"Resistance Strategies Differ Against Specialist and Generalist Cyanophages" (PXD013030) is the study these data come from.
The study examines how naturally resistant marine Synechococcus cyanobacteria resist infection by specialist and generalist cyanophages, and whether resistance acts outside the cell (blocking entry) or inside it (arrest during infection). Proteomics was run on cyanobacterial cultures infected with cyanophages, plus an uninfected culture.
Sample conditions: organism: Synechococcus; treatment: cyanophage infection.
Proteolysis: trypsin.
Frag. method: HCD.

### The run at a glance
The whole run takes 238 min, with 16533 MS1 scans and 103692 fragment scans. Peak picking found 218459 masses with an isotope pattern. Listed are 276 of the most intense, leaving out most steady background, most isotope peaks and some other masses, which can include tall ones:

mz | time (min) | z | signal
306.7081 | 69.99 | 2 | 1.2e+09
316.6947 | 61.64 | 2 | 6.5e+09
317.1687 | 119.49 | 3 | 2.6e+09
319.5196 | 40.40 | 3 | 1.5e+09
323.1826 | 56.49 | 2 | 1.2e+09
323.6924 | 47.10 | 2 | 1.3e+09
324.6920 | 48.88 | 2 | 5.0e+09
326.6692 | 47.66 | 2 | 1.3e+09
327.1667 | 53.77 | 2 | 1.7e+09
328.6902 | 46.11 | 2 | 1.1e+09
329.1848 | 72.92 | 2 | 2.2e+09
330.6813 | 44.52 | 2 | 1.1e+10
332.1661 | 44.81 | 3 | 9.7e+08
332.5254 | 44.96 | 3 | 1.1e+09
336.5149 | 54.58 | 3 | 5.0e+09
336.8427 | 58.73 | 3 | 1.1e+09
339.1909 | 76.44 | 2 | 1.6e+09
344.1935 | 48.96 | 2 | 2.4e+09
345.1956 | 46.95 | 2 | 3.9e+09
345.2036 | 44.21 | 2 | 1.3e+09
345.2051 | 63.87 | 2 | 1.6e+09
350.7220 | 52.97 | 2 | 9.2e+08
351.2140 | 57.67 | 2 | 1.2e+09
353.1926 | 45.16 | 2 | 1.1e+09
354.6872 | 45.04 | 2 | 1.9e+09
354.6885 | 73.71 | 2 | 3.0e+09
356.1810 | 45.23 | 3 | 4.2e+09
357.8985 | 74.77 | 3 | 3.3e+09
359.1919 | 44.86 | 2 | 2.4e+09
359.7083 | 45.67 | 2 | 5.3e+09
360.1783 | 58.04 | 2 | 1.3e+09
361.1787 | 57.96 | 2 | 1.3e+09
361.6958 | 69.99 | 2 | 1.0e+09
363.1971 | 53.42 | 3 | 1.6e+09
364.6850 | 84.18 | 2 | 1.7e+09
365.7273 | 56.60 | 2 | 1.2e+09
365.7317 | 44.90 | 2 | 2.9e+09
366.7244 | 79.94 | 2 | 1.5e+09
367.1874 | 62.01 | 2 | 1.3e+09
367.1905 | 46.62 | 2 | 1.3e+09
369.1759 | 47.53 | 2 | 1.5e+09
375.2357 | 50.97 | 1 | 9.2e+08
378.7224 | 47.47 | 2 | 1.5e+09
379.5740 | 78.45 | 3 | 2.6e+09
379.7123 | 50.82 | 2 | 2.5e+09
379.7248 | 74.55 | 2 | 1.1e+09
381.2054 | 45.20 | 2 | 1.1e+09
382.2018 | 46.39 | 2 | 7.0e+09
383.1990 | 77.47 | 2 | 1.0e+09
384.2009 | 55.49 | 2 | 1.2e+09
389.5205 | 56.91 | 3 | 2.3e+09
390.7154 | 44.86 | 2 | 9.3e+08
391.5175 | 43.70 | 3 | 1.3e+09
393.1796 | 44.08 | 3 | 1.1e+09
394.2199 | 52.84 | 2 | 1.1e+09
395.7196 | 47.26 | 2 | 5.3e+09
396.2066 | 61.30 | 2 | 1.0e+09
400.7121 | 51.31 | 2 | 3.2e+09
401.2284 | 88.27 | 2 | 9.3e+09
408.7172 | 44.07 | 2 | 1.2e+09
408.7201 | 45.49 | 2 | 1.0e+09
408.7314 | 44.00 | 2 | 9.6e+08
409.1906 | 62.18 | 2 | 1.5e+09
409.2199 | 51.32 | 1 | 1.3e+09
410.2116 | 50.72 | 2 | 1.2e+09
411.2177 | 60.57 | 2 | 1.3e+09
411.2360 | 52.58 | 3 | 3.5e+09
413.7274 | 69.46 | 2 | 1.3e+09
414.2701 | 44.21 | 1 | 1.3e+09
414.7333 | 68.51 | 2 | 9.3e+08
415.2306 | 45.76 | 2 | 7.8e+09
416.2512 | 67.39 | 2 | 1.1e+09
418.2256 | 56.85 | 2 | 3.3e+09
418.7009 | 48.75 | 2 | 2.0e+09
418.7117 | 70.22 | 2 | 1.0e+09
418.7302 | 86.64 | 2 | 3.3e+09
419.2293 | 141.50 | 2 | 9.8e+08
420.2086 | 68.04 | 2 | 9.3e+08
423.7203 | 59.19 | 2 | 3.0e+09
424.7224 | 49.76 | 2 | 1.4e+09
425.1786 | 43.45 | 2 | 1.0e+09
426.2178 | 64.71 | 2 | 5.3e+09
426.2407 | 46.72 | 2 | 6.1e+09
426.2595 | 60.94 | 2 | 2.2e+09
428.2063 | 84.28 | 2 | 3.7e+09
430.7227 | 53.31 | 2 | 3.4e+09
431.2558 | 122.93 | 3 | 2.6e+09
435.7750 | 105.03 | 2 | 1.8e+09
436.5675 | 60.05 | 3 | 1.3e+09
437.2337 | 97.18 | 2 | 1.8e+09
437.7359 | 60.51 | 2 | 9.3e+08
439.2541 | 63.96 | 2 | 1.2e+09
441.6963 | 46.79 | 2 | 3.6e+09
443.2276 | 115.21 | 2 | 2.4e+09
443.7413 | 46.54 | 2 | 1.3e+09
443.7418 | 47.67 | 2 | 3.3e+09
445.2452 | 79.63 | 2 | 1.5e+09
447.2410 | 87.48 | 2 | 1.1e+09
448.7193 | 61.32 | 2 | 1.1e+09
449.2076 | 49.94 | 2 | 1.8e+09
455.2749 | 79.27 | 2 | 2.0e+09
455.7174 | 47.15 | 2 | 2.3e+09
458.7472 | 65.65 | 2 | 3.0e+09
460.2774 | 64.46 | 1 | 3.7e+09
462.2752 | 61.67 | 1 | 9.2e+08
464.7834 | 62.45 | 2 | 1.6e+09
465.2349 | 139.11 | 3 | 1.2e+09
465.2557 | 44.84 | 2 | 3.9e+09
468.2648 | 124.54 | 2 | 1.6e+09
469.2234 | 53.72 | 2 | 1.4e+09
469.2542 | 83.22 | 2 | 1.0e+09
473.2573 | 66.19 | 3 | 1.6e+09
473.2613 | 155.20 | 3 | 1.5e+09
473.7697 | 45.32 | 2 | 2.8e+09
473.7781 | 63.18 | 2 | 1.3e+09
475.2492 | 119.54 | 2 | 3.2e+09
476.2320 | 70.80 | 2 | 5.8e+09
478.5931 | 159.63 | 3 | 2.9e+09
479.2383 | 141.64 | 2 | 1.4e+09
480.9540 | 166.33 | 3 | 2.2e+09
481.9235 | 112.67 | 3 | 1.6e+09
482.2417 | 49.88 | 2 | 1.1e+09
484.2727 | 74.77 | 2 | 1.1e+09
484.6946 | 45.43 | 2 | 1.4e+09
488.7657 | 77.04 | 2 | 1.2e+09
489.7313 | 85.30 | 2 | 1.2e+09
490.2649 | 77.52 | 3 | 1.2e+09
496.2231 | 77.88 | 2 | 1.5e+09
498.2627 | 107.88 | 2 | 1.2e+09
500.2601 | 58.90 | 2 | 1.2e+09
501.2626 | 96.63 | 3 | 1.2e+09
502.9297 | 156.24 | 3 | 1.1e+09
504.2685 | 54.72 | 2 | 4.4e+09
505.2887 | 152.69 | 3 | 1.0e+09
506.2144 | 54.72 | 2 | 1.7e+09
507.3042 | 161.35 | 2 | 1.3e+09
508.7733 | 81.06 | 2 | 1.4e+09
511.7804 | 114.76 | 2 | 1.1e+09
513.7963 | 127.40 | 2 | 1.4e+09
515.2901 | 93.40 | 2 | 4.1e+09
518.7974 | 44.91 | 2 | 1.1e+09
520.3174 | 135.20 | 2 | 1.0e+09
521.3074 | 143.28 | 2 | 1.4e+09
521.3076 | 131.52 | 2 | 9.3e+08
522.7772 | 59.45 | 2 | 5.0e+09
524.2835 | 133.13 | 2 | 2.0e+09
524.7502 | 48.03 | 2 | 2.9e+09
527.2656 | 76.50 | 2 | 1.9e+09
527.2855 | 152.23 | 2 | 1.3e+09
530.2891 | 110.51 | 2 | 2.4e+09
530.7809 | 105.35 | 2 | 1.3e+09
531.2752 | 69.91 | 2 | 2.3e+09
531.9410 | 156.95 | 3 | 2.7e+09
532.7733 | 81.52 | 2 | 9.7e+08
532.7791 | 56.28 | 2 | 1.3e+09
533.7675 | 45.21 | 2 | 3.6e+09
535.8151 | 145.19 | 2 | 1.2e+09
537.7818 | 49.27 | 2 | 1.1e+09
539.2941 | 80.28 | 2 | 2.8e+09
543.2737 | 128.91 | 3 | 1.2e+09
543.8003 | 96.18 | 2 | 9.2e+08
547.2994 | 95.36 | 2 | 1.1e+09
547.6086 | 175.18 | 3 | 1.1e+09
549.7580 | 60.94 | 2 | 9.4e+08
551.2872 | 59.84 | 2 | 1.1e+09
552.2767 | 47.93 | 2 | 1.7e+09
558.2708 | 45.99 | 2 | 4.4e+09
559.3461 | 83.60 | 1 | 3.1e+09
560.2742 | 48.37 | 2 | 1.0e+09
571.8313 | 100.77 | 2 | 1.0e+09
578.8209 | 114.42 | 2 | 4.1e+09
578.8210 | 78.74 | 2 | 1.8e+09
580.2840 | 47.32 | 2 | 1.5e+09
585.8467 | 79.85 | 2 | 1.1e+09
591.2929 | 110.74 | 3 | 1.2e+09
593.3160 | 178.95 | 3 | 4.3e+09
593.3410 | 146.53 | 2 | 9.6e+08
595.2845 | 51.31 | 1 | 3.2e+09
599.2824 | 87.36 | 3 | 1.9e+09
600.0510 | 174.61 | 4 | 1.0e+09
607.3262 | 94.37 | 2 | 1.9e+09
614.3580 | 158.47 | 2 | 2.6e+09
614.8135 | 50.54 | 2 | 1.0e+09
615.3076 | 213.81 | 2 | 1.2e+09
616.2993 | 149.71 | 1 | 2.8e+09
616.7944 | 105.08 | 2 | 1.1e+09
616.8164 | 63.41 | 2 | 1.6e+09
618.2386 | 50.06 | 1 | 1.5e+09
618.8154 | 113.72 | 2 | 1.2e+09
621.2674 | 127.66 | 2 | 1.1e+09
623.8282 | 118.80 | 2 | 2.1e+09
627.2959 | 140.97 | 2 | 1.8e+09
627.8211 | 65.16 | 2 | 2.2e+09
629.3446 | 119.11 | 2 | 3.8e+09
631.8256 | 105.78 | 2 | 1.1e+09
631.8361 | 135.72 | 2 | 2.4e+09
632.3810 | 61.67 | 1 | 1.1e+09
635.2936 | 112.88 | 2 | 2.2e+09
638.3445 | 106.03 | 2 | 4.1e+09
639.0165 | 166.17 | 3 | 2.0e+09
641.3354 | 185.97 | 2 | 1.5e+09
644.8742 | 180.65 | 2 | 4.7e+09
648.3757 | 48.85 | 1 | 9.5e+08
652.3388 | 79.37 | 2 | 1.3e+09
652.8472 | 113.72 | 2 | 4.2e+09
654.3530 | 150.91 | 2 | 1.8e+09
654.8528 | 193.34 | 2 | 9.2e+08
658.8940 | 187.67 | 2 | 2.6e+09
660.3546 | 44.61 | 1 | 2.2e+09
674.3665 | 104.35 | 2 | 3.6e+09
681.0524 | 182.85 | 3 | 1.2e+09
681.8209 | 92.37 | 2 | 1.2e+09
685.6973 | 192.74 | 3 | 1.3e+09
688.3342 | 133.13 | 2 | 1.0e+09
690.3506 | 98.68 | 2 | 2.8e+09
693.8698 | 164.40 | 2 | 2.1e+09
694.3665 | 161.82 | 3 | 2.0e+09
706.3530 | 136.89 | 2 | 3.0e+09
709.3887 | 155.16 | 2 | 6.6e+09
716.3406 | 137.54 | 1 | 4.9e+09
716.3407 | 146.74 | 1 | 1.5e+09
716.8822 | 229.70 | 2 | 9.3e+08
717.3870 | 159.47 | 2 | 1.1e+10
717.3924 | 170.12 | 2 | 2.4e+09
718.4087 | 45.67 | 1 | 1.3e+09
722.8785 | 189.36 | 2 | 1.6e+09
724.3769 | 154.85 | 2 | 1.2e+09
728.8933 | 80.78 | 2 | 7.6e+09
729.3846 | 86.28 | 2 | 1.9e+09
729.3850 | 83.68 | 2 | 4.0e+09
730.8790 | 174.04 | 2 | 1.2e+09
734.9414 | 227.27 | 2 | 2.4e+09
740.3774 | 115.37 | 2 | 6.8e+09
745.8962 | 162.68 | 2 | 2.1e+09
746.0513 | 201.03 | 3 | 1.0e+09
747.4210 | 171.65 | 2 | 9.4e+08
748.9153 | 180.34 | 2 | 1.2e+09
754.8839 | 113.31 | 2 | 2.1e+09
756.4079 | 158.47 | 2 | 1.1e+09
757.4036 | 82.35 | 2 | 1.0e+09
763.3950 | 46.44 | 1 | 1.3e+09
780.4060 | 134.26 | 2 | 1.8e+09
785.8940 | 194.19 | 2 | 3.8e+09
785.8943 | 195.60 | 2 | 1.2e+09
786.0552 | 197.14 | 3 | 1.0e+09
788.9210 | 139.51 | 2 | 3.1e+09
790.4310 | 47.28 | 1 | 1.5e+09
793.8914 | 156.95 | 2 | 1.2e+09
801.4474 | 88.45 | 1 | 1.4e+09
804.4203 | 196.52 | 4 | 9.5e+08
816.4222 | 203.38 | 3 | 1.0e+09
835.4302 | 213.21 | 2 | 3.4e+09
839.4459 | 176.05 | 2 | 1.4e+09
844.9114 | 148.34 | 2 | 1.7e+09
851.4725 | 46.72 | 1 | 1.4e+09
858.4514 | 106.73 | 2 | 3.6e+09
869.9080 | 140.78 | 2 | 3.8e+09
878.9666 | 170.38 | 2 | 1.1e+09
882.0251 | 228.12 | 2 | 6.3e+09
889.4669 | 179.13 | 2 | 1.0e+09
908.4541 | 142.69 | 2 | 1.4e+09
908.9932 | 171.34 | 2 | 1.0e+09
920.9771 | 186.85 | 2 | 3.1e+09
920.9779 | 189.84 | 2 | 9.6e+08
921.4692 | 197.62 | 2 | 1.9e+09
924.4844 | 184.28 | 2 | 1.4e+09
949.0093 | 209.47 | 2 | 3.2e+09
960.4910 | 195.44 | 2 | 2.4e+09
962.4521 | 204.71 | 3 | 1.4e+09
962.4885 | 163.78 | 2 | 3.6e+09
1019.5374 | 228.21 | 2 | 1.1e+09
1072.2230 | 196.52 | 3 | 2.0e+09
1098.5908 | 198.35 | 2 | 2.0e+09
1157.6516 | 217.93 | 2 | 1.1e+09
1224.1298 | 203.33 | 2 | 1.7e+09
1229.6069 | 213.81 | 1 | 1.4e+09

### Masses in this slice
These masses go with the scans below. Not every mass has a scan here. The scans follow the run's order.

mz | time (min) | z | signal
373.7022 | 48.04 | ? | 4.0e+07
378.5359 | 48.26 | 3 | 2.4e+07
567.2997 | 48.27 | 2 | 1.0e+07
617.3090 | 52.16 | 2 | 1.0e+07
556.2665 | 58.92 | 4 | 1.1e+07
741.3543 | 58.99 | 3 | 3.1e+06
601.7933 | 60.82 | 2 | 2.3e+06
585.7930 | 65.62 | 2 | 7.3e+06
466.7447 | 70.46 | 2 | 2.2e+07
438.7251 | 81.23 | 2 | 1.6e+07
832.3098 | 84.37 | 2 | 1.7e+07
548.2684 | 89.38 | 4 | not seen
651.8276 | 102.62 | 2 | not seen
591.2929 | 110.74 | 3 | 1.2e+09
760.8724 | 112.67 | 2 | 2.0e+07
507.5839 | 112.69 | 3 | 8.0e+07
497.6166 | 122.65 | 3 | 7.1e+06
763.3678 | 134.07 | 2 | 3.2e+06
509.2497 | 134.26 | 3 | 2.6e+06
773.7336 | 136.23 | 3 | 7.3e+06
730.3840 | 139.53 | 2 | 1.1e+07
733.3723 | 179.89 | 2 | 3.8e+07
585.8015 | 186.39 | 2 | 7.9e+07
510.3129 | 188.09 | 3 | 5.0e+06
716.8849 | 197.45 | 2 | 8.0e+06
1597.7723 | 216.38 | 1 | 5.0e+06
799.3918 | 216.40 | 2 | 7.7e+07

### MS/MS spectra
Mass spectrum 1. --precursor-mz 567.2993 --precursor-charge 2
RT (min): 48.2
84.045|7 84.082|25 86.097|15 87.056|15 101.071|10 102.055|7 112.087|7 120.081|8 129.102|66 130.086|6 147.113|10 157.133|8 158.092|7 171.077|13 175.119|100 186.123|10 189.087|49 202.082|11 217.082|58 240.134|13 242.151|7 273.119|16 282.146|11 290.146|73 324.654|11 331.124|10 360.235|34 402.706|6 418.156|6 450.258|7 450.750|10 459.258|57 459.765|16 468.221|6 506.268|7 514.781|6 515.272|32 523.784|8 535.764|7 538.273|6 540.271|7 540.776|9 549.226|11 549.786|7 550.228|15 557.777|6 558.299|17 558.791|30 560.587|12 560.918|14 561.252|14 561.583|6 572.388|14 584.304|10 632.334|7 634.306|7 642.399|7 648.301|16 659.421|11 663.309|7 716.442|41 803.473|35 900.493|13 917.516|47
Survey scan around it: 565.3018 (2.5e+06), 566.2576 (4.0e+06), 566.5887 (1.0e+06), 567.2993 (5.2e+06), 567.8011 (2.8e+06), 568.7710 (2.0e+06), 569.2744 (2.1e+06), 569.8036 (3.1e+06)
Assignment: SENSGSLVGKR (prob. 0.99)
Peak assignments:
- imm E-H2O, 84.045
- imm K-NH3, 84.082
- imm L/I, 86.097
- imm N, 87.056
- imm E, 102.055
- imm R-NH3, 112.087
- y1-NH3, 158.092
- y1, 175.119
- internal GK, 186.123
- a2, 189.087
- internal NS, 202.082
- b2, 217.082
- b3, 331.124
- y3, 360.235
- b4, 418.156
- y9-H2O 2+, 450.258
- y9-NH3 2+, 450.750
- y9 2+, 459.258
- y10-H2O 2+, 514.781
- y10-NH3 2+, 515.272
- y10 2+, 523.784
- parent-H2O 2+, 558.299
- parent-NH3 2+, 558.791
- y5, 572.388
- y6-NH3, 642.399
- y6, 659.421
- y7, 716.442
- y8, 803.473
- y9-NH3, 900.493
- y9, 917.516

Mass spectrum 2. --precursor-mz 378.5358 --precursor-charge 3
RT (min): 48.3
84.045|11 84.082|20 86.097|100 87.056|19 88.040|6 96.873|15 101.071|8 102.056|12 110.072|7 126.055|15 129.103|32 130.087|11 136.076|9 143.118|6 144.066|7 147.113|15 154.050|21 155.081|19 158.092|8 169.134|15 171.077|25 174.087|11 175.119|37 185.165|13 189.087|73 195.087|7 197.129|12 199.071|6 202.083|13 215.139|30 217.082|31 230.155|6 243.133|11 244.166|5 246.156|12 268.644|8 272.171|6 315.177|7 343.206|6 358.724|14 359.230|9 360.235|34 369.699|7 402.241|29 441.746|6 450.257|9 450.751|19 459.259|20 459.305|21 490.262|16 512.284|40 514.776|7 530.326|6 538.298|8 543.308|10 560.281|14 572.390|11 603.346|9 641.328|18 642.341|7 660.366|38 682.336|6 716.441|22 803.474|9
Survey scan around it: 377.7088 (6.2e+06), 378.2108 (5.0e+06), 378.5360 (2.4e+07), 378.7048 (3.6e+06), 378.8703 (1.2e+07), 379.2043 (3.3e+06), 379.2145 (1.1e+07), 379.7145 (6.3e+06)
Same neutral mass as scan 1, at another charge and at about the same time. Shared peaks include that scan's b2, y1, y3, y5, y7, y8 and y9 2+.
Assignment: SENSGSLVGKR (prob. 0.99)
Peak assignments:
- imm E-H2O, 84.045
- imm K-NH3, 84.082
- imm L/I, 86.097
- imm N, 87.056
- imm E, 102.056
- y1-NH3, 158.092
- internal NS-CO, 174.087
- y1, 175.119
- a2, 189.087
- b2-H2O, 199.071
- internal NS, 202.083
- b2, 217.082
- y4 2+, 230.155
- y3-NH3, 343.206
- y7 2+, 358.724
- y3, 360.235
- y8 2+, 402.241
- y9-H2O 2+, 450.257
- y9-NH3 2+, 450.751
- y9 2+, 459.259
- y4, 459.305
- y10-H2O 2+, 514.776
- y5, 572.390
- y7, 716.441
- y8, 803.474

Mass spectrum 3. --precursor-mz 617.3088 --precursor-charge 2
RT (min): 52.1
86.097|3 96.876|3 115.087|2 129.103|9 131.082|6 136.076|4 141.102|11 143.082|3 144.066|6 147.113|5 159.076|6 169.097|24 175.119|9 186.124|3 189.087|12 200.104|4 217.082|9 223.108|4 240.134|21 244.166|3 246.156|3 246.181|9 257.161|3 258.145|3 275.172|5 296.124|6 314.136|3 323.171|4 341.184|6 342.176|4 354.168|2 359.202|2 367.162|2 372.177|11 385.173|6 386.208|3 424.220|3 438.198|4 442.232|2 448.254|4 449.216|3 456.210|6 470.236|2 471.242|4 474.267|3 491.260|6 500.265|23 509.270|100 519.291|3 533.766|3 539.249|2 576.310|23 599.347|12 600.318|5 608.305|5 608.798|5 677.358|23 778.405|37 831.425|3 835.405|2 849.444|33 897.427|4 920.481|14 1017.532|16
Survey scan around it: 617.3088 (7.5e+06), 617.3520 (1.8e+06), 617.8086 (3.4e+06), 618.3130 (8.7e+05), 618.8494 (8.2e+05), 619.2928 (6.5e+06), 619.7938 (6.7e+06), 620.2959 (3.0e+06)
Assignment: DTPAATTGATTAR (prob. 0.99)
Peak assignments:
- internal AA-CO, 115.087
- internal TG-CO, 131.082
- internal PA-CO, 141.102
- internal AA, 143.082
- internal TG, 159.076
- internal PA, 169.097
- y1, 175.119
- a2, 189.087
- b2, 217.082
- internal PAA, 240.134
- y2, 246.156
- b3-H2O, 296.124
- b3, 314.136
- internal TPAA, 341.184
- b4-H2O, 367.162
- b4, 385.173
- b5-H2O, 438.198
- internal PAATT, 442.232
- y4, 448.254
- b5, 456.210
- y11-H2O 2+, 500.265
- y11 2+, 509.270
- y5, 519.291
- b6-H2O, 539.249
- y6, 576.310
- parent-H2O 2+, 608.305
- parent-NH3 2+, 608.798
- y7, 677.358
- y8, 778.405
- y9, 849.444
- y10, 920.481
- y11, 1017.532

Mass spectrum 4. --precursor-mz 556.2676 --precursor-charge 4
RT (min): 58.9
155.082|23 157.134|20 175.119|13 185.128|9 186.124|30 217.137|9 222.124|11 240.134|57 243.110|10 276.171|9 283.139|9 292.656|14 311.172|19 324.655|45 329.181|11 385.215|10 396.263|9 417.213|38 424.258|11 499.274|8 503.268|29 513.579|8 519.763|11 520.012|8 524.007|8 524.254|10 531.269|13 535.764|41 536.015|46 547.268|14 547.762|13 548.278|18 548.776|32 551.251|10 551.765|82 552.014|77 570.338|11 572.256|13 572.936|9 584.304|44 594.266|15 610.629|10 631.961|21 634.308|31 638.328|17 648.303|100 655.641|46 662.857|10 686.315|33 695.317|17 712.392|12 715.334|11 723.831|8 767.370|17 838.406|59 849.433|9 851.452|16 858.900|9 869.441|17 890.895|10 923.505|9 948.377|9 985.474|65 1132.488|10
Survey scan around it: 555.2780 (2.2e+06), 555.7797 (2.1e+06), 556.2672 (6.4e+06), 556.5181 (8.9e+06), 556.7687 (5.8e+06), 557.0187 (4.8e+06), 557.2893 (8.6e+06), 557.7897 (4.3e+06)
Assignment: EKAIEM(ox)GRDDLDGKPEQM(ox)K (prob. 0.90)
Peak assignments:
- internal AI-CO, 157.134
- internal AI, 185.128
- internal GK, 186.124
- b2-H2O, 240.134
- y5-CH4SO 2+, 292.656
- b3-H2O, 311.172
- y5 2+, 324.655
- b3, 329.181
- y7-CH4SO 2+, 385.215
- y7 2+, 417.213
- b4-H2O, 424.258
- y18 4+, 524.007
- y18 4+ isotope, 524.254
- y9 2+, 531.269
- y4, 551.251
- parent-H2O 4+, 551.765
- parent-NH3 4+, 552.014
- b10-H2O 2+, 572.256
- y5-CH4SO, 584.304
- y15 3+, 594.266
- y16 3+, 631.961
- y5, 648.303
- y17 3+, 655.641
- b12-H2O 2+, 686.315
- b12 2+, 695.317
- y12-H2O 2+, 715.334
- b13 2+, 723.831
- y15-CH4SO 2+, 858.900
- y15 2+, 890.895

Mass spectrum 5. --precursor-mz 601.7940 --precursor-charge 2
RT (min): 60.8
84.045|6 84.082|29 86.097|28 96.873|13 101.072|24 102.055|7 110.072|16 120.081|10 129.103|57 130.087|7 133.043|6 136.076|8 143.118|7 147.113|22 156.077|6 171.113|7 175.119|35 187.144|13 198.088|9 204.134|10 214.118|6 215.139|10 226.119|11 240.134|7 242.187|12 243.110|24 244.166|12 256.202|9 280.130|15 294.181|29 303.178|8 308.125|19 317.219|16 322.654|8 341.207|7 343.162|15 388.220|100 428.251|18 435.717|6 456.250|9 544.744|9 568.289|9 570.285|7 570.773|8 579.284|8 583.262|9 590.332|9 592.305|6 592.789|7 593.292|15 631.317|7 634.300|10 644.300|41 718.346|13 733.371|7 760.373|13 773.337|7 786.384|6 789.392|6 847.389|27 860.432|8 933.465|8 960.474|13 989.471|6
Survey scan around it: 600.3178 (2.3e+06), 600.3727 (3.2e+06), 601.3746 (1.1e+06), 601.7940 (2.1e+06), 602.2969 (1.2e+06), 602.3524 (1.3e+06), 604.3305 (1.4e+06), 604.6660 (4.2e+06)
Assignment: IGC(cam)HVIAC(cam)DR with an M+2 precursor (prob. 0.70); else anything else (prob. 0.30)
Peak assignments:
- imm L/I, 86.097
- imm H, 110.072
- imm C(cam), 133.043
- a2, 143.118
- b2, 171.113
- y1, 175.119
- y7 2+, 435.717
- y5, 634.300
- y6, 733.371

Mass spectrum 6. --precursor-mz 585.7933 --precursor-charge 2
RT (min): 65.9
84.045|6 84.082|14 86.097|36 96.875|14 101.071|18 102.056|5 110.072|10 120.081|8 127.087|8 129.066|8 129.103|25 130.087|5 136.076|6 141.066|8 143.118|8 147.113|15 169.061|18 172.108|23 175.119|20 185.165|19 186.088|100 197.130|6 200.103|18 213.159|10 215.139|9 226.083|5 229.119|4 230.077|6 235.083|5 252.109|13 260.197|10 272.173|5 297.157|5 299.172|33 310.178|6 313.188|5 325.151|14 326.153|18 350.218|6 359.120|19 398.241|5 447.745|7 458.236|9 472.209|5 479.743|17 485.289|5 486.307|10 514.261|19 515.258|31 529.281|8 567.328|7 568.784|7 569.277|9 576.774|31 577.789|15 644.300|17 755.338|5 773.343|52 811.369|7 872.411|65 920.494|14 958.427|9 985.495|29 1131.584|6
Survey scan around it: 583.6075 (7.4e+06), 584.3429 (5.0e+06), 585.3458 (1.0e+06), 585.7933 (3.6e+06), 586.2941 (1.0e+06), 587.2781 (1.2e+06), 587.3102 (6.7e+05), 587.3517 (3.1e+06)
Assignment: GQIVEEGPGER (prob. 0.99)
Peak assignments:
- imm E-H2O, 84.045
- imm L/I, 86.097
- imm Q, 101.071
- imm E, 102.056
- b2-NH3, 169.061
- y1, 175.119
- internal IV-CO, 185.165
- b2, 186.088
- internal IV, 213.159
- internal VE, 229.119
- b3, 299.172
- b4, 398.241
- y4, 458.236
- y5, 515.258
- y6, 644.300
- y7-H2O, 755.338
- y7, 773.343
- y8, 872.411
- y9, 985.495

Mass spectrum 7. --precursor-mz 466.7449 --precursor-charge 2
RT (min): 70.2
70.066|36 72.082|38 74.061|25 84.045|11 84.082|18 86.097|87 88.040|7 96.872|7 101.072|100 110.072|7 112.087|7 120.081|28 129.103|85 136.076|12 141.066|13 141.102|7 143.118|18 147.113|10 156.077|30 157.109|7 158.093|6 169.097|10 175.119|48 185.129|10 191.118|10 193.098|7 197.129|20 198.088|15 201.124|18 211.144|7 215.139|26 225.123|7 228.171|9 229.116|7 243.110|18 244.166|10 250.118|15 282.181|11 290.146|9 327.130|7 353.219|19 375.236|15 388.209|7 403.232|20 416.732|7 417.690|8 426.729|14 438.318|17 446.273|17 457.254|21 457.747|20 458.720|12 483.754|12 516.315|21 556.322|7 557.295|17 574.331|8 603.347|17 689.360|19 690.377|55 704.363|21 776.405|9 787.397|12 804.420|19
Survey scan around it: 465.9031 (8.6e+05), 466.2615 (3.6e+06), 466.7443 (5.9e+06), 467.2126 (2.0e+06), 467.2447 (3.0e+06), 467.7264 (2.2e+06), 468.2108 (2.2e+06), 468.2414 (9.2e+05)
Assignment: (cam)-ANSSLLDR (prob. 0.85); else anything else (prob. 0.15)
Peak assignments:
- imm L/I, 86.097
- imm D, 88.040
- a1, 101.072
- imm R-NH3, 112.087
- y1-H2O, 157.109
- y1-NH3, 158.093
- y1, 175.119
- b2, 243.110
- y2, 290.146
- y3, 403.232
- y4, 516.315
- y5, 603.347
- y6, 690.377
- y7-NH3, 787.397
- y7, 804.420

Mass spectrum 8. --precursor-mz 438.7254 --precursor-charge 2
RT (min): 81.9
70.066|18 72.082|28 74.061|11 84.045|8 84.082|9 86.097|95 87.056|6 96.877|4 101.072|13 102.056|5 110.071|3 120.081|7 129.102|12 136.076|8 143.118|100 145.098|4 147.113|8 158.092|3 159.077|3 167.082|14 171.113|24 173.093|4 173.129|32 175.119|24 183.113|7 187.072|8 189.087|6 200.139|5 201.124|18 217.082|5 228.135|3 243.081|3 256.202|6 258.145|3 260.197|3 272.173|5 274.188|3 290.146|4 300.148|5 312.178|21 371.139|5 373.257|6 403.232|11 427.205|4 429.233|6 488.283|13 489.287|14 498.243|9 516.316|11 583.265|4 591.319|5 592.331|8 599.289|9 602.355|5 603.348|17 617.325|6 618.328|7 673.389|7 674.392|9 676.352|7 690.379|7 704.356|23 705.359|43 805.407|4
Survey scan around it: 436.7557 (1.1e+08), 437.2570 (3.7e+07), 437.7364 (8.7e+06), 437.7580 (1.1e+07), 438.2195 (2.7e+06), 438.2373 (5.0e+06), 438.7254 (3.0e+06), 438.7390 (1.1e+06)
Compared with scan 7, the neutral mass is about 56.04 Da lighter. Recurring here: that scan's y1, y2, y3, y4, y5 and y6. Moved by the same mass: scan 7's b2 to 187.072.
Assignment: AN(deam)SSLLDR (prob. 0.98)
Peak assignments:
- imm L/I, 86.097
- y1-NH3, 158.092
- a2, 159.077
- y1, 175.119
- b2, 187.072
- y2, 290.146
- y3, 403.232
- internal SLLD, 429.233
- y4, 516.316
- y5, 603.348
- y6, 690.379
- y7, 805.407

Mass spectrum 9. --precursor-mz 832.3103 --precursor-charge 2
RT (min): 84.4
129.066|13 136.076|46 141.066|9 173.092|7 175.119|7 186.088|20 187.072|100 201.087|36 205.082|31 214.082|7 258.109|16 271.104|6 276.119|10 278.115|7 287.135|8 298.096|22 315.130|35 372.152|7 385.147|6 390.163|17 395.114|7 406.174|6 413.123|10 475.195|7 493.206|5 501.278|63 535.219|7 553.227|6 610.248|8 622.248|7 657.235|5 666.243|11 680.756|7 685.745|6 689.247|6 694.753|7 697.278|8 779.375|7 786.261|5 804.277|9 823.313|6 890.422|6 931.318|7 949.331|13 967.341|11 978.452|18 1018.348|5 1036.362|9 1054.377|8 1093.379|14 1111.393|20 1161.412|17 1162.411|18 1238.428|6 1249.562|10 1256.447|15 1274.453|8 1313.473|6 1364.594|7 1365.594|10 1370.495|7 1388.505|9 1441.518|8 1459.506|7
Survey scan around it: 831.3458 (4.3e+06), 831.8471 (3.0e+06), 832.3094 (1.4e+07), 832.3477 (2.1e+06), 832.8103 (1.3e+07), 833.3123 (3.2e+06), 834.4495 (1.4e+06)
Assignment: GSSGGGGGGDDYSGYGGAEG (prob. 0.90)
Peak assignments:
- internal GA, 129.066
- imm Y, 136.076
- internal AE-CO, 173.092
- internal GGA, 186.088
- y2-H2O, 187.072
- internal AE, 201.087
- y2, 205.082
- b3-H2O, 214.082
- y3-H2O, 258.109
- b4-H2O, 271.104
- y3, 276.119
- internal GYG, 278.115
- y4-H2O, 315.130
- y5-H2O, 372.152
- b6-H2O, 385.147
- y5, 390.163
- y6-H2O, 535.219
- y6, 553.227
- y7, 610.248
- b10, 689.247
- y8, 697.278
- b11-H2O, 786.261
- b11, 804.277
- parent-H2O 2+, 823.313
- b12-H2O, 949.331
- b12, 967.341
- b13-H2O, 1036.362
- b13, 1054.377
- b14-H2O, 1093.379
- b14, 1111.393
- b15-H2O, 1256.447
- b15, 1274.453
- b16-H2O, 1313.473
- b17-H2O, 1370.495
- b17, 1388.505
- b18-H2O, 1441.518

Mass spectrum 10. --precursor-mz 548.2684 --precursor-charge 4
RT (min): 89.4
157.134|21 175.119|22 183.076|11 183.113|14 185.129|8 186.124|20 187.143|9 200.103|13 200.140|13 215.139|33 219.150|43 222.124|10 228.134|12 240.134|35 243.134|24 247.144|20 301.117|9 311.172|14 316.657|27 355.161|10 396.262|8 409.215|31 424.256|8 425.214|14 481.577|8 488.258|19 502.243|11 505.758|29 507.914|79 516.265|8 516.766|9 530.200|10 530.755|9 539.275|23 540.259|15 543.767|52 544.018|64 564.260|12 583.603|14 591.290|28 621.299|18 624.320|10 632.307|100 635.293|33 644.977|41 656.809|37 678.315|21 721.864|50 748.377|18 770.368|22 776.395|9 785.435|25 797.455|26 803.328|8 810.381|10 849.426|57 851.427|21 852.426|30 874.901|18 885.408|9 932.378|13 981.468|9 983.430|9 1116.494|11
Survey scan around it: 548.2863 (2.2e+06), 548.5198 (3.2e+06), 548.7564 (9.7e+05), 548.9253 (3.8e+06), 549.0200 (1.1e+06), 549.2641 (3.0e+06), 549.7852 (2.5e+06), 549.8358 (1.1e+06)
Relative to scan 4, this peptide measures about 32.00 Da lighter. Shifted by that mass, divided by the ion's charge: that scan's y15 2+ to 874.901, y15 3+ to 583.603, y16 3+ to 621.299, y17 3+ to 644.977.
Assignment: EKAIEMGRDDLDGKPEQMK (prob. 0.90)
Peak assignments:
- b2-H2O, 240.134
- b3-H2O, 311.172
- y5 2+, 316.657
- internal PEQ, 355.161
- y7 2+, 409.215
- b4-H2O, 424.256
- parent-H2O 4+, 543.767
- parent-NH3 4+, 544.018
- b10-H2O 2+, 564.260
- y15 3+, 583.603
- y16 3+, 621.299
- y5, 632.307
- y17 3+, 644.977
- b12-H2O 2+, 678.315
- y14 2+, 810.381
- y15 2+, 874.901

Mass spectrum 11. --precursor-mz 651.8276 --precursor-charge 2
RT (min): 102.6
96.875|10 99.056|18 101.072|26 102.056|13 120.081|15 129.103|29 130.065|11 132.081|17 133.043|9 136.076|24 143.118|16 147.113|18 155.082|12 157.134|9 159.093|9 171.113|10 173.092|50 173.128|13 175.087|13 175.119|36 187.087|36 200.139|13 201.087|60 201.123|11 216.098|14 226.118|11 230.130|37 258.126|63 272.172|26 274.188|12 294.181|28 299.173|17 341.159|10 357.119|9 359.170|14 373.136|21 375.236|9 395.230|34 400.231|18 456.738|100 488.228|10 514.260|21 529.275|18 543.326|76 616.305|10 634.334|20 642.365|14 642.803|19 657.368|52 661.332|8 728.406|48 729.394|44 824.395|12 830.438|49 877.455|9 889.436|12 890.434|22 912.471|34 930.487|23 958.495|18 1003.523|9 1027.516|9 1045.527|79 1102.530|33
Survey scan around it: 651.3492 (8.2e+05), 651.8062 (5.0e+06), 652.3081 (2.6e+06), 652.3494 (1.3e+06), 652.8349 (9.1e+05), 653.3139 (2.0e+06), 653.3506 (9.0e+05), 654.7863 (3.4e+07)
Assignment: AWSQTSLEQPR (prob. 0.99)
Peak assignments:
- imm Q, 101.072
- imm E, 102.056
- imm W, 159.093
- y1, 175.119
- a2, 230.130
- b2, 258.126
- y2, 272.172
- y3, 400.231
- y9-H2O 2+, 514.260
- y4, 529.275
- y10 2+, 616.305
- y5, 642.365
- y6, 729.394
- y7, 830.438
- y8, 958.495
- y9-H2O, 1027.516
- y9, 1045.527

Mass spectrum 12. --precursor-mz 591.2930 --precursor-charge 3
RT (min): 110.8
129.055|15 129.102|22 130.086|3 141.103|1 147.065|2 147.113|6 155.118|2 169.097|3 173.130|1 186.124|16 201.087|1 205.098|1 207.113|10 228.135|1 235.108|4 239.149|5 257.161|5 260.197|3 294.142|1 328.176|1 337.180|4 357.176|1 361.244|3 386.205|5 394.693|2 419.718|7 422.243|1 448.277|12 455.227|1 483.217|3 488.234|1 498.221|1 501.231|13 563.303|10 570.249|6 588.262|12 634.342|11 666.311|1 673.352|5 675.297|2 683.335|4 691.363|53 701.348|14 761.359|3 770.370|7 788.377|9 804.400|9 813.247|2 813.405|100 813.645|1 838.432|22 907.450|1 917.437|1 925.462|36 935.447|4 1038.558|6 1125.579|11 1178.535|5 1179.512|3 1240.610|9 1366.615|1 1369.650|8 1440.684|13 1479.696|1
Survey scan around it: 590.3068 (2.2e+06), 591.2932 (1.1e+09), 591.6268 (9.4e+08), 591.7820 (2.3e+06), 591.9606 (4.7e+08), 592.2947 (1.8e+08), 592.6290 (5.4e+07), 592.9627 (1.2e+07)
Assignment: unknown

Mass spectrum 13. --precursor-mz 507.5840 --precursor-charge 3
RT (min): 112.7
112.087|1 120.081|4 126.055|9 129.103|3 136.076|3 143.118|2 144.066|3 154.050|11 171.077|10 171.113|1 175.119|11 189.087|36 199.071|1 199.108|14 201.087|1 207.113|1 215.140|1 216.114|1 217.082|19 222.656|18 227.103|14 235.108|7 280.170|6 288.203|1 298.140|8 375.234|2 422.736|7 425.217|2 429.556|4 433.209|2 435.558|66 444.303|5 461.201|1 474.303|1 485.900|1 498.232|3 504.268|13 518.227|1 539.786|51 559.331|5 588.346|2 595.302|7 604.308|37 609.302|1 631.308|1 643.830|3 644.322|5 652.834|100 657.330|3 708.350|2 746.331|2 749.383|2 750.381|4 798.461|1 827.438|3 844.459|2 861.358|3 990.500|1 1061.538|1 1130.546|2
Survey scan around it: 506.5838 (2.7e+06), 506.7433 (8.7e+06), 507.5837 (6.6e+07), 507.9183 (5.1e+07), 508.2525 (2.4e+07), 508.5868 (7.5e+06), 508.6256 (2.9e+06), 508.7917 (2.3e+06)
Assignment: SEPEAYGIDDLRR (prob. 0.99)
Peak assignments:
- imm R-NH3, 112.087
- imm Y, 136.076
- internal GI-CO, 143.118
- internal GI, 171.113
- y1, 175.119
- a2, 189.087
- b2-H2O, 199.071
- internal EP-CO, 199.108
- internal EA, 201.087
- internal AY-CO, 207.113
- b2, 217.082
- y3 2+, 222.656
- internal EP, 227.103
- internal AY, 235.108
- y4 2+, 280.170
- internal PEA, 298.140
- y7 2+, 422.736
- y11 3+, 435.558
- y3, 444.303
- internal PEAY, 461.201
- y8 2+, 504.268
- internal PEAYG, 518.227
- y9 2+, 539.786
- y4, 559.331
- y10-H2O 2+, 595.302
- y10 2+, 604.308
- internal PEAYGI, 631.308
- y11-H2O 2+, 643.830
- y11-NH3 2+, 644.322
- y11 2+, 652.834
- y5-NH3, 657.330
- y12-H2O 2+, 708.350
- y7-NH3, 827.438
- y7, 844.459
- y8-NH3, 990.500
- y9-NH3, 1061.538

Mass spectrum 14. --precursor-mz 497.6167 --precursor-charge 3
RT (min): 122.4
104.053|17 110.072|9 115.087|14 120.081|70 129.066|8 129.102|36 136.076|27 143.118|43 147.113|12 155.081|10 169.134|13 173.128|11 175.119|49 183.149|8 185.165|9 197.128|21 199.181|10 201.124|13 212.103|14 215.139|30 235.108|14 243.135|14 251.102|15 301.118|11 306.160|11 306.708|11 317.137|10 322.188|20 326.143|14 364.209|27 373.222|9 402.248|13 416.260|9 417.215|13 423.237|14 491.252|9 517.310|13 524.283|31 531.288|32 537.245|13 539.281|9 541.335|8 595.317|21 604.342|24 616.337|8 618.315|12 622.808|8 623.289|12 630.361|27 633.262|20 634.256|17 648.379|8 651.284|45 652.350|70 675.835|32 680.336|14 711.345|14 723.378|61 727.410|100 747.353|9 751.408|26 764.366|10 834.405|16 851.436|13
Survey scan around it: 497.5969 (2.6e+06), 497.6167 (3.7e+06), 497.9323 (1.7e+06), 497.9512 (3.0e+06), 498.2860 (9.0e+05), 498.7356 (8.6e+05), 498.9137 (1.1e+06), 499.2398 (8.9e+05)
Assignment: (cam)-IKELVQAGATTFR (prob. 0.65); else IK(cam)ELVQAGATTFR (prob. 0.10); else anything else (prob. 0.25)
Peak assignments for the leading candidate:
- imm F, 120.081
- a1, 143.118
- y1, 175.119
- y2, 322.188
- y8-H2O 2+, 417.215
- y3, 423.237
- y4, 524.283
- b4, 541.335
- y5, 595.317
- y6, 652.350
- y7, 723.378
- y8-NH3, 834.405
- y8, 851.436

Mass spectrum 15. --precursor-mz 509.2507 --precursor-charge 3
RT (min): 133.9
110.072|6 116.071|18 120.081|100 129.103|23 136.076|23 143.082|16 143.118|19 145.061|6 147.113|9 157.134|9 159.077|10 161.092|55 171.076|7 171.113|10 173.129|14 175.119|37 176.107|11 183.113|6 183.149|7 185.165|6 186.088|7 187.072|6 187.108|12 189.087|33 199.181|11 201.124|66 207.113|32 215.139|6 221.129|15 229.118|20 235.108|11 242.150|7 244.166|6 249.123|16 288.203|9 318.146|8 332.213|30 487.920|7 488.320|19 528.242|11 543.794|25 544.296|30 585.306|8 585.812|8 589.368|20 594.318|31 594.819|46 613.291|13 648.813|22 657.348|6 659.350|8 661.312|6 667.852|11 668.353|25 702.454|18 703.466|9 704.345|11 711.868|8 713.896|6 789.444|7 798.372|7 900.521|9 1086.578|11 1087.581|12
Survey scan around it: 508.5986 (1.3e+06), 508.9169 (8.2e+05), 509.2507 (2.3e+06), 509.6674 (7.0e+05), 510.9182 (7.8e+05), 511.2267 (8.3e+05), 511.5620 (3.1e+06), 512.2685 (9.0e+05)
Assignment: DLAGLADAHEELDR with an M+1 precursor (prob. 0.85); else anything else (prob. 0.15)
Peak assignments:
- imm H, 110.072
- y1, 175.119
- a2, 201.124
- b2, 229.118
- y9 2+, 528.242
- y11 2+, 613.291
- y12 2+, 648.813
- y5, 661.312
- y6, 798.372

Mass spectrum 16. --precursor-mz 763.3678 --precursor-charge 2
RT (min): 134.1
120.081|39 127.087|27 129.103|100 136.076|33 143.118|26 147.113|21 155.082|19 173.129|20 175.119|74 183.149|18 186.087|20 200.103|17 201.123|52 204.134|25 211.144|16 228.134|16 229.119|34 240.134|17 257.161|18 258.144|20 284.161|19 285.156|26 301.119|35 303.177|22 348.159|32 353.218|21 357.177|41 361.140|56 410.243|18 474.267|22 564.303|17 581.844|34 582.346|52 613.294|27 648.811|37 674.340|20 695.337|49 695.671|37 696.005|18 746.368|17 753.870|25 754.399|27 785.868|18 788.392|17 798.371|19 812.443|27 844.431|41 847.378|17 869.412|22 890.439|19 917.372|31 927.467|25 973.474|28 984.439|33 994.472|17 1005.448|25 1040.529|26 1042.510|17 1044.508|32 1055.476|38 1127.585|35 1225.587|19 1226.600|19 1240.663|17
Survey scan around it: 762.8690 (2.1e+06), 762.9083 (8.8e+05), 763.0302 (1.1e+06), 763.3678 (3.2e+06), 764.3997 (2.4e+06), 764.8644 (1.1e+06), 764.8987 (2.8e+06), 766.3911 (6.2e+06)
Assignment: DLAGLADAHEELDR with an M+1 precursor (prob. 0.99)
Peak assignments:
- y1, 175.119
- a2, 201.123
- b2, 229.119
- b4, 357.177
- y11 2+, 613.294
- y12 2+, 648.811
- parent-H2O 2+, 753.870
- y6, 798.371
- y7, 869.412
- y8, 984.439
- y9, 1055.476
- y11, 1225.587
- y11 isotope, 1226.600

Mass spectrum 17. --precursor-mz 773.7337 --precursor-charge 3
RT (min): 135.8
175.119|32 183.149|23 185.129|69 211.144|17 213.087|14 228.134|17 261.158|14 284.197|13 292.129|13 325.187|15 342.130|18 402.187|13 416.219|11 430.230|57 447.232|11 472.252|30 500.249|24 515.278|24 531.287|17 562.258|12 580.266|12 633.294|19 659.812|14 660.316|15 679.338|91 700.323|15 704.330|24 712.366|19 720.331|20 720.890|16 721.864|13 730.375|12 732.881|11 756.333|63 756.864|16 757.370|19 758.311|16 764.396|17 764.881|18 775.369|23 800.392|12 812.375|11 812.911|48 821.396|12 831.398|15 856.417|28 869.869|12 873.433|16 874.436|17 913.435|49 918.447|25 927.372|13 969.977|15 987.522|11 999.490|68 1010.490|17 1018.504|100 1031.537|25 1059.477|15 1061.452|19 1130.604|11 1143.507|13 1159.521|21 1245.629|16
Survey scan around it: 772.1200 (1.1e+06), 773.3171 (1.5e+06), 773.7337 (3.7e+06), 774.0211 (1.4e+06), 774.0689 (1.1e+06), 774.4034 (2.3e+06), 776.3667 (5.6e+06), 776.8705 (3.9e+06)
Assignment: ALVPLNAQLSSSQHC(cam)QLPAER (prob. 0.99)
Peak assignments:
- y1, 175.119
- b2, 185.129
- b3, 284.197
- internal PLN, 325.187
- y4, 472.252
- y18 3+, 679.338
- y12 2+, 700.323
- y19 3+, 712.366
- y13 2+, 756.864
- y13 2+ isotope, 757.370
- y14-NH3 2+, 812.375
- y15 2+, 856.417
- y7, 873.433
- y7 isotope, 874.436
- y16 2+, 913.435
- y17 2+, 969.977
- y8, 1010.490
- y18 2+, 1018.504
Probable second peptide in the scan: ATKDVIC(cam)DLAGQVR (2+), giving y8 918.447, y9 1031.537, y10 1130.604, y11 1245.629

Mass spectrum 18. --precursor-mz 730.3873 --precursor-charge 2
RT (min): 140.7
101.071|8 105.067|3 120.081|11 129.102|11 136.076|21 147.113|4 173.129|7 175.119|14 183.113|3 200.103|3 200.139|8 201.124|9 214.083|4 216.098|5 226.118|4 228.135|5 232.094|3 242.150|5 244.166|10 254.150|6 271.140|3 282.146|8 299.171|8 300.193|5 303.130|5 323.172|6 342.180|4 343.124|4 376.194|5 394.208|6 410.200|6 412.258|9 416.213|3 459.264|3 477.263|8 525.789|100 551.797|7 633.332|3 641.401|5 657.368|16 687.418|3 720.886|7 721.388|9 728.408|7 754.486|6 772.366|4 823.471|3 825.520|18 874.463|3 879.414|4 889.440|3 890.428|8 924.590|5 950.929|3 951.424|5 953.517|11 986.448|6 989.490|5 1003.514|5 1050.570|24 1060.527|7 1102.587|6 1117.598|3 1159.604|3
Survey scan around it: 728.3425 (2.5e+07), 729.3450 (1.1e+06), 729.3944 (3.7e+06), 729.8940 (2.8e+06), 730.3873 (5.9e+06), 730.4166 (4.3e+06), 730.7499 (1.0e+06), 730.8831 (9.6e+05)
Assignment: (pyro)-QGLQPPQAPALGSGR (prob. 0.99)
Peak assignments:
- imm Q, 101.071
- y1, 175.119
- internal QA, 200.103
- internal QP, 226.118
- internal LQ, 242.150
- a3, 254.150
- b3, 282.146
- internal GLQ, 299.171
- internal QPP, 323.172
- y4, 376.194
- internal PPQA, 394.208
- b4, 410.200
- y10 2+, 477.263
- y11 2+, 525.789
- y7, 657.368
- parent-H2O 2+, 721.388
- y8, 728.408
- y10, 953.517
- y11, 1050.570

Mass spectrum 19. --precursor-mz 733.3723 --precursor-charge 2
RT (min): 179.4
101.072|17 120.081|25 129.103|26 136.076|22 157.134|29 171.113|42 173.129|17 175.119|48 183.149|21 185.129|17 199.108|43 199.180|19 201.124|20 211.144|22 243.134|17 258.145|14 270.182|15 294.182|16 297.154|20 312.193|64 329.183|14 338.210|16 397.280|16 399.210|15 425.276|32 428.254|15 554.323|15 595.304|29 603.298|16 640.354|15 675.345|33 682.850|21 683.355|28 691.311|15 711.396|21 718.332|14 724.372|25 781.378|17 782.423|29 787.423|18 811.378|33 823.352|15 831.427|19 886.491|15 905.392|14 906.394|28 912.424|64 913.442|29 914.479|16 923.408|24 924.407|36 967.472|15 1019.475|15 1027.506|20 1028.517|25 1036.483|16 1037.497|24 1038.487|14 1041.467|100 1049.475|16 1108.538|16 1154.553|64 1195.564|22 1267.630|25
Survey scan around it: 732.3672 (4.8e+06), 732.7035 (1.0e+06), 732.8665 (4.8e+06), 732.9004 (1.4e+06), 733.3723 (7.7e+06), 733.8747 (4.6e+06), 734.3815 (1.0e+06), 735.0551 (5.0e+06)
Assignment: TPLLETTDLFC(cam)R (prob. 0.99)
Peak assignments:
- imm F, 120.081
- a2, 171.113
- y1, 175.119
- internal PL-CO, 183.149
- b2, 199.108
- internal PL, 211.144
- internal LE, 243.134
- b3-H2O, 294.182
- b3, 312.193
- a4, 397.280
- b4, 425.276
- b5, 554.323
- y4, 595.304
- y11 2+, 682.850
- y11 2+ isotope, 683.355
- parent-H2O 2+, 724.372
- y6, 811.378
- y7, 912.424
- y8, 1041.467
- y9, 1154.553
- y10, 1267.630

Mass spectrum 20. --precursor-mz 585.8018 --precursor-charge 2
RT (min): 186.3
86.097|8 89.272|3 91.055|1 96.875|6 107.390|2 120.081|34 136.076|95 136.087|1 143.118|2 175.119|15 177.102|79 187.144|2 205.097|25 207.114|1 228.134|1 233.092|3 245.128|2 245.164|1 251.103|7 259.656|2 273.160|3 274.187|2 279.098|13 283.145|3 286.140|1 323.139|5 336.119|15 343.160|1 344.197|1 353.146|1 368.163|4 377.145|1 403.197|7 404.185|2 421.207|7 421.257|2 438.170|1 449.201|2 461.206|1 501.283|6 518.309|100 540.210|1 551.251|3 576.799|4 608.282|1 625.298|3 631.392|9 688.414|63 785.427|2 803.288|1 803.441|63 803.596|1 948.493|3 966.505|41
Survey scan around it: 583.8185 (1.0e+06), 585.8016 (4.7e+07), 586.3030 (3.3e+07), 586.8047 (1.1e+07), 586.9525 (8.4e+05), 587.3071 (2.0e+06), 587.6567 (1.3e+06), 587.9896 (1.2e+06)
Assignment: GFYDGLPFVR (prob. 0.99)
Peak assignments:
- imm L/I, 86.097
- imm F, 120.081
- imm Y, 136.076
- y1, 175.119
- a2, 177.102
- b2, 205.097
- internal PF, 245.128
- internal YD-CO, 251.103
- y2, 274.187
- internal YD, 279.098
- internal DGL, 286.140
- internal YDG, 336.119
- internal PFV, 344.197
- b3, 368.163
- y3, 421.257
- internal YDGL, 449.201
- y4-NH3, 501.283
- y4, 518.309
- b5, 540.210
- parent-H2O 2+, 576.799
- y5, 631.392
- y6, 688.414
- y7-H2O, 785.427
- y7, 803.441
- y8-H2O, 948.493
- y8, 966.505

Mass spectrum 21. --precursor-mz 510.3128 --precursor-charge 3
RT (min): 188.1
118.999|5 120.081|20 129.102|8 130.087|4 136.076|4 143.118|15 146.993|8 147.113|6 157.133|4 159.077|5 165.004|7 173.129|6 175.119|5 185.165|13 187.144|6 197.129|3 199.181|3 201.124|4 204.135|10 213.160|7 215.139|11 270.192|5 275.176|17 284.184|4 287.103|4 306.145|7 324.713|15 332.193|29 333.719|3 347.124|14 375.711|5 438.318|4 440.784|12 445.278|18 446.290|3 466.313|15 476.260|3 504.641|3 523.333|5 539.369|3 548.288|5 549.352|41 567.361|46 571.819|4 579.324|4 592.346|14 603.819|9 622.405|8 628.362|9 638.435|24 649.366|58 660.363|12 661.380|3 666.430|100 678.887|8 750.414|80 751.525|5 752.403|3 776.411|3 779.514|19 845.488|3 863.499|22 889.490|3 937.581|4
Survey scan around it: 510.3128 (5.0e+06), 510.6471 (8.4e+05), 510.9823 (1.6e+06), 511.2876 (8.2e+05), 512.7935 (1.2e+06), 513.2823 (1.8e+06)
Assignment: RLPVTVITGFLGAGK (prob. 0.99)
Peak assignments:
- imm F, 120.081
- y1-H2O, 129.102
- y1-NH3, 130.087
- y1, 147.113
- internal TG, 159.077
- internal VT-CO, 173.129
- b3-H2O 2+, 175.119
- internal VI-CO, 185.165
- internal IT-CO, 187.144
- internal PV, 197.129
- internal VT, 201.124
- y2, 204.135
- internal VI, 213.160
- internal IT, 215.139
- b2, 270.192
- b5 2+, 284.184
- internal TGF, 306.145
- b6-H2O 2+, 324.713
- y4, 332.193
- b6 2+, 333.719
- y8 2+, 375.711
- a4, 438.318
- b8 2+, 440.784
- y5, 445.278
- b4, 466.313
- parent-NH3 3+, 504.641
- a5, 539.369
- b5-H2O, 549.352
- b5, 567.361
- y6, 592.346
- a6, 638.435
- y7, 649.366
- b6, 666.430
- y8, 750.414
- b7, 779.514
- y9-H2O, 845.488
- y9, 863.499
- b9, 937.581

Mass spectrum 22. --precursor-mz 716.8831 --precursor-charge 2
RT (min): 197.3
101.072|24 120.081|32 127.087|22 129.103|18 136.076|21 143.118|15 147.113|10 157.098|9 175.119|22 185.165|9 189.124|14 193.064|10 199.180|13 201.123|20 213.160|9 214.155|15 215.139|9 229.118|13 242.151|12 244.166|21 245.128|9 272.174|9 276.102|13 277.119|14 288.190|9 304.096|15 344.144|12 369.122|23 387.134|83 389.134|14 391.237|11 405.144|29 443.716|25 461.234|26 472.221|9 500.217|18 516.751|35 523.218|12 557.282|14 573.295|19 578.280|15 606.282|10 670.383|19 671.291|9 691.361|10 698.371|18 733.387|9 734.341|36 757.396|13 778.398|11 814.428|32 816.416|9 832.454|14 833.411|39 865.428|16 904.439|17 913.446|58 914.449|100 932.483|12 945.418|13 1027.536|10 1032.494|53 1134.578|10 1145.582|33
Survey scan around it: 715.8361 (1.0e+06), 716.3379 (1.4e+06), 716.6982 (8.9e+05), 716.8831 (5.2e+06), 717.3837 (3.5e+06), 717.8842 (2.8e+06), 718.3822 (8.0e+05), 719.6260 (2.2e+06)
Assignment: RVWDLSM(ox)QLVGL (prob. 0.99)
Peak assignments:
- imm Q, 101.072
- y2, 189.124
- y3, 288.190
- b7-H2O 2+, 443.716
- b8 2+, 516.751
- b4, 557.282
- b9 2+, 573.295
- b6, 757.396
- b7, 904.439
- b8, 1032.494
- b9, 1145.582

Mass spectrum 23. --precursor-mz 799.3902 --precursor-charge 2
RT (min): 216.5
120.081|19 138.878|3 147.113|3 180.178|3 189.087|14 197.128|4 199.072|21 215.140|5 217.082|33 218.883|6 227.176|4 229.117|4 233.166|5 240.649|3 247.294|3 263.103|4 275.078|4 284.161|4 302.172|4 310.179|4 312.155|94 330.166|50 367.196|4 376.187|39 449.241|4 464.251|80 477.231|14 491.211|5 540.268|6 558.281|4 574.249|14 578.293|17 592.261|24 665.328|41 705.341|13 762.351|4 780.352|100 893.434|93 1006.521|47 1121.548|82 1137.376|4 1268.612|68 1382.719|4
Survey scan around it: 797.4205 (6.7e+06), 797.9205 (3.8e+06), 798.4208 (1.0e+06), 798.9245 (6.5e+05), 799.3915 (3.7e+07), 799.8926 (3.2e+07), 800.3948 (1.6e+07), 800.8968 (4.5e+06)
Assignment: DTLFDLLDSNPGYK (prob. 0.99)
Peak assignments:
- imm F, 120.081
- y1, 147.113
- a2, 189.087
- internal TL-H2O, 197.128
- b2-H2O, 199.072
- internal TL, 215.140
- b2, 217.082
- internal LL, 227.176
- internal DL, 229.117
- internal FD, 263.103
- a3, 302.172
- y2, 310.179
- b3-H2O, 312.155
- b3, 330.166
- y3, 367.196
- internal LFD, 376.187
- a4, 449.241
- y4, 464.251
- b4, 477.231
- b5-H2O, 574.249
- y5, 578.293
- b5, 592.261
- y6, 665.328
- b6, 705.341
- y7, 780.352
- y8, 893.434
- y9, 1006.521
- y10, 1121.548
- y11, 1268.612

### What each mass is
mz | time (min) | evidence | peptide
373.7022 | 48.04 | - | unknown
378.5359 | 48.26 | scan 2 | SENSGSLVGKR
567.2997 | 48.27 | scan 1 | SENSGSLVGKR
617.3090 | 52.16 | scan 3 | DTPAATTGATTAR
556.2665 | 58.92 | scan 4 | EKAIEM(ox)GRDDLDGKPEQM(ox)K
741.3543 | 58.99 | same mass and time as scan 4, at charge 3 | EKAIEM(ox)GRDDLDGKPEQM(ox)K
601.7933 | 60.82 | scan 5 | IGC(cam)HVIAC(cam)DR with an M+2 precursor (uncertain)
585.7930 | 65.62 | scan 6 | GQIVEEGPGER
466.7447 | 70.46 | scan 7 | (cam)-ANSSLLDR
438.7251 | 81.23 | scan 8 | AN(deam)SSLLDR
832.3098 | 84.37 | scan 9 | GSSGGGGGGDDYSGYGGAEG
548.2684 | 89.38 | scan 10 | EKAIEMGRDDLDGKPEQMK
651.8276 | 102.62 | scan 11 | AWSQTSLEQPR
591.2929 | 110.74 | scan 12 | unknown
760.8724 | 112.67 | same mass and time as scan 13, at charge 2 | SEPEAYGIDDLRR
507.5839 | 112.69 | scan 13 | SEPEAYGIDDLRR
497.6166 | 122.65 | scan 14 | (cam)-IKELVQAGATTFR (uncertain)
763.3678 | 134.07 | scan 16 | DLAGLADAHEELDR with an M+1 precursor
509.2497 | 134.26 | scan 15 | DLAGLADAHEELDR with an M+1 precursor
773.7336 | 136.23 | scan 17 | ALVPLNAQLSSSQHC(cam)QLPAER
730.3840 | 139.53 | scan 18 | (pyro)-QGLQPPQAPALGSGR
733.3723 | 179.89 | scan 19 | TPLLETTDLFC(cam)R
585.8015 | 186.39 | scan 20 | GFYDGLPFVR
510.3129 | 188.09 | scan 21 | RLPVTVITGFLGAGK
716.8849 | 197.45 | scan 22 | RVWDLSM(ox)QLVGL
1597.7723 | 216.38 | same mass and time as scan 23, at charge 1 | DTLFDLLDSNPGYK
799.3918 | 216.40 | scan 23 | DTLFDLLDSNPGYK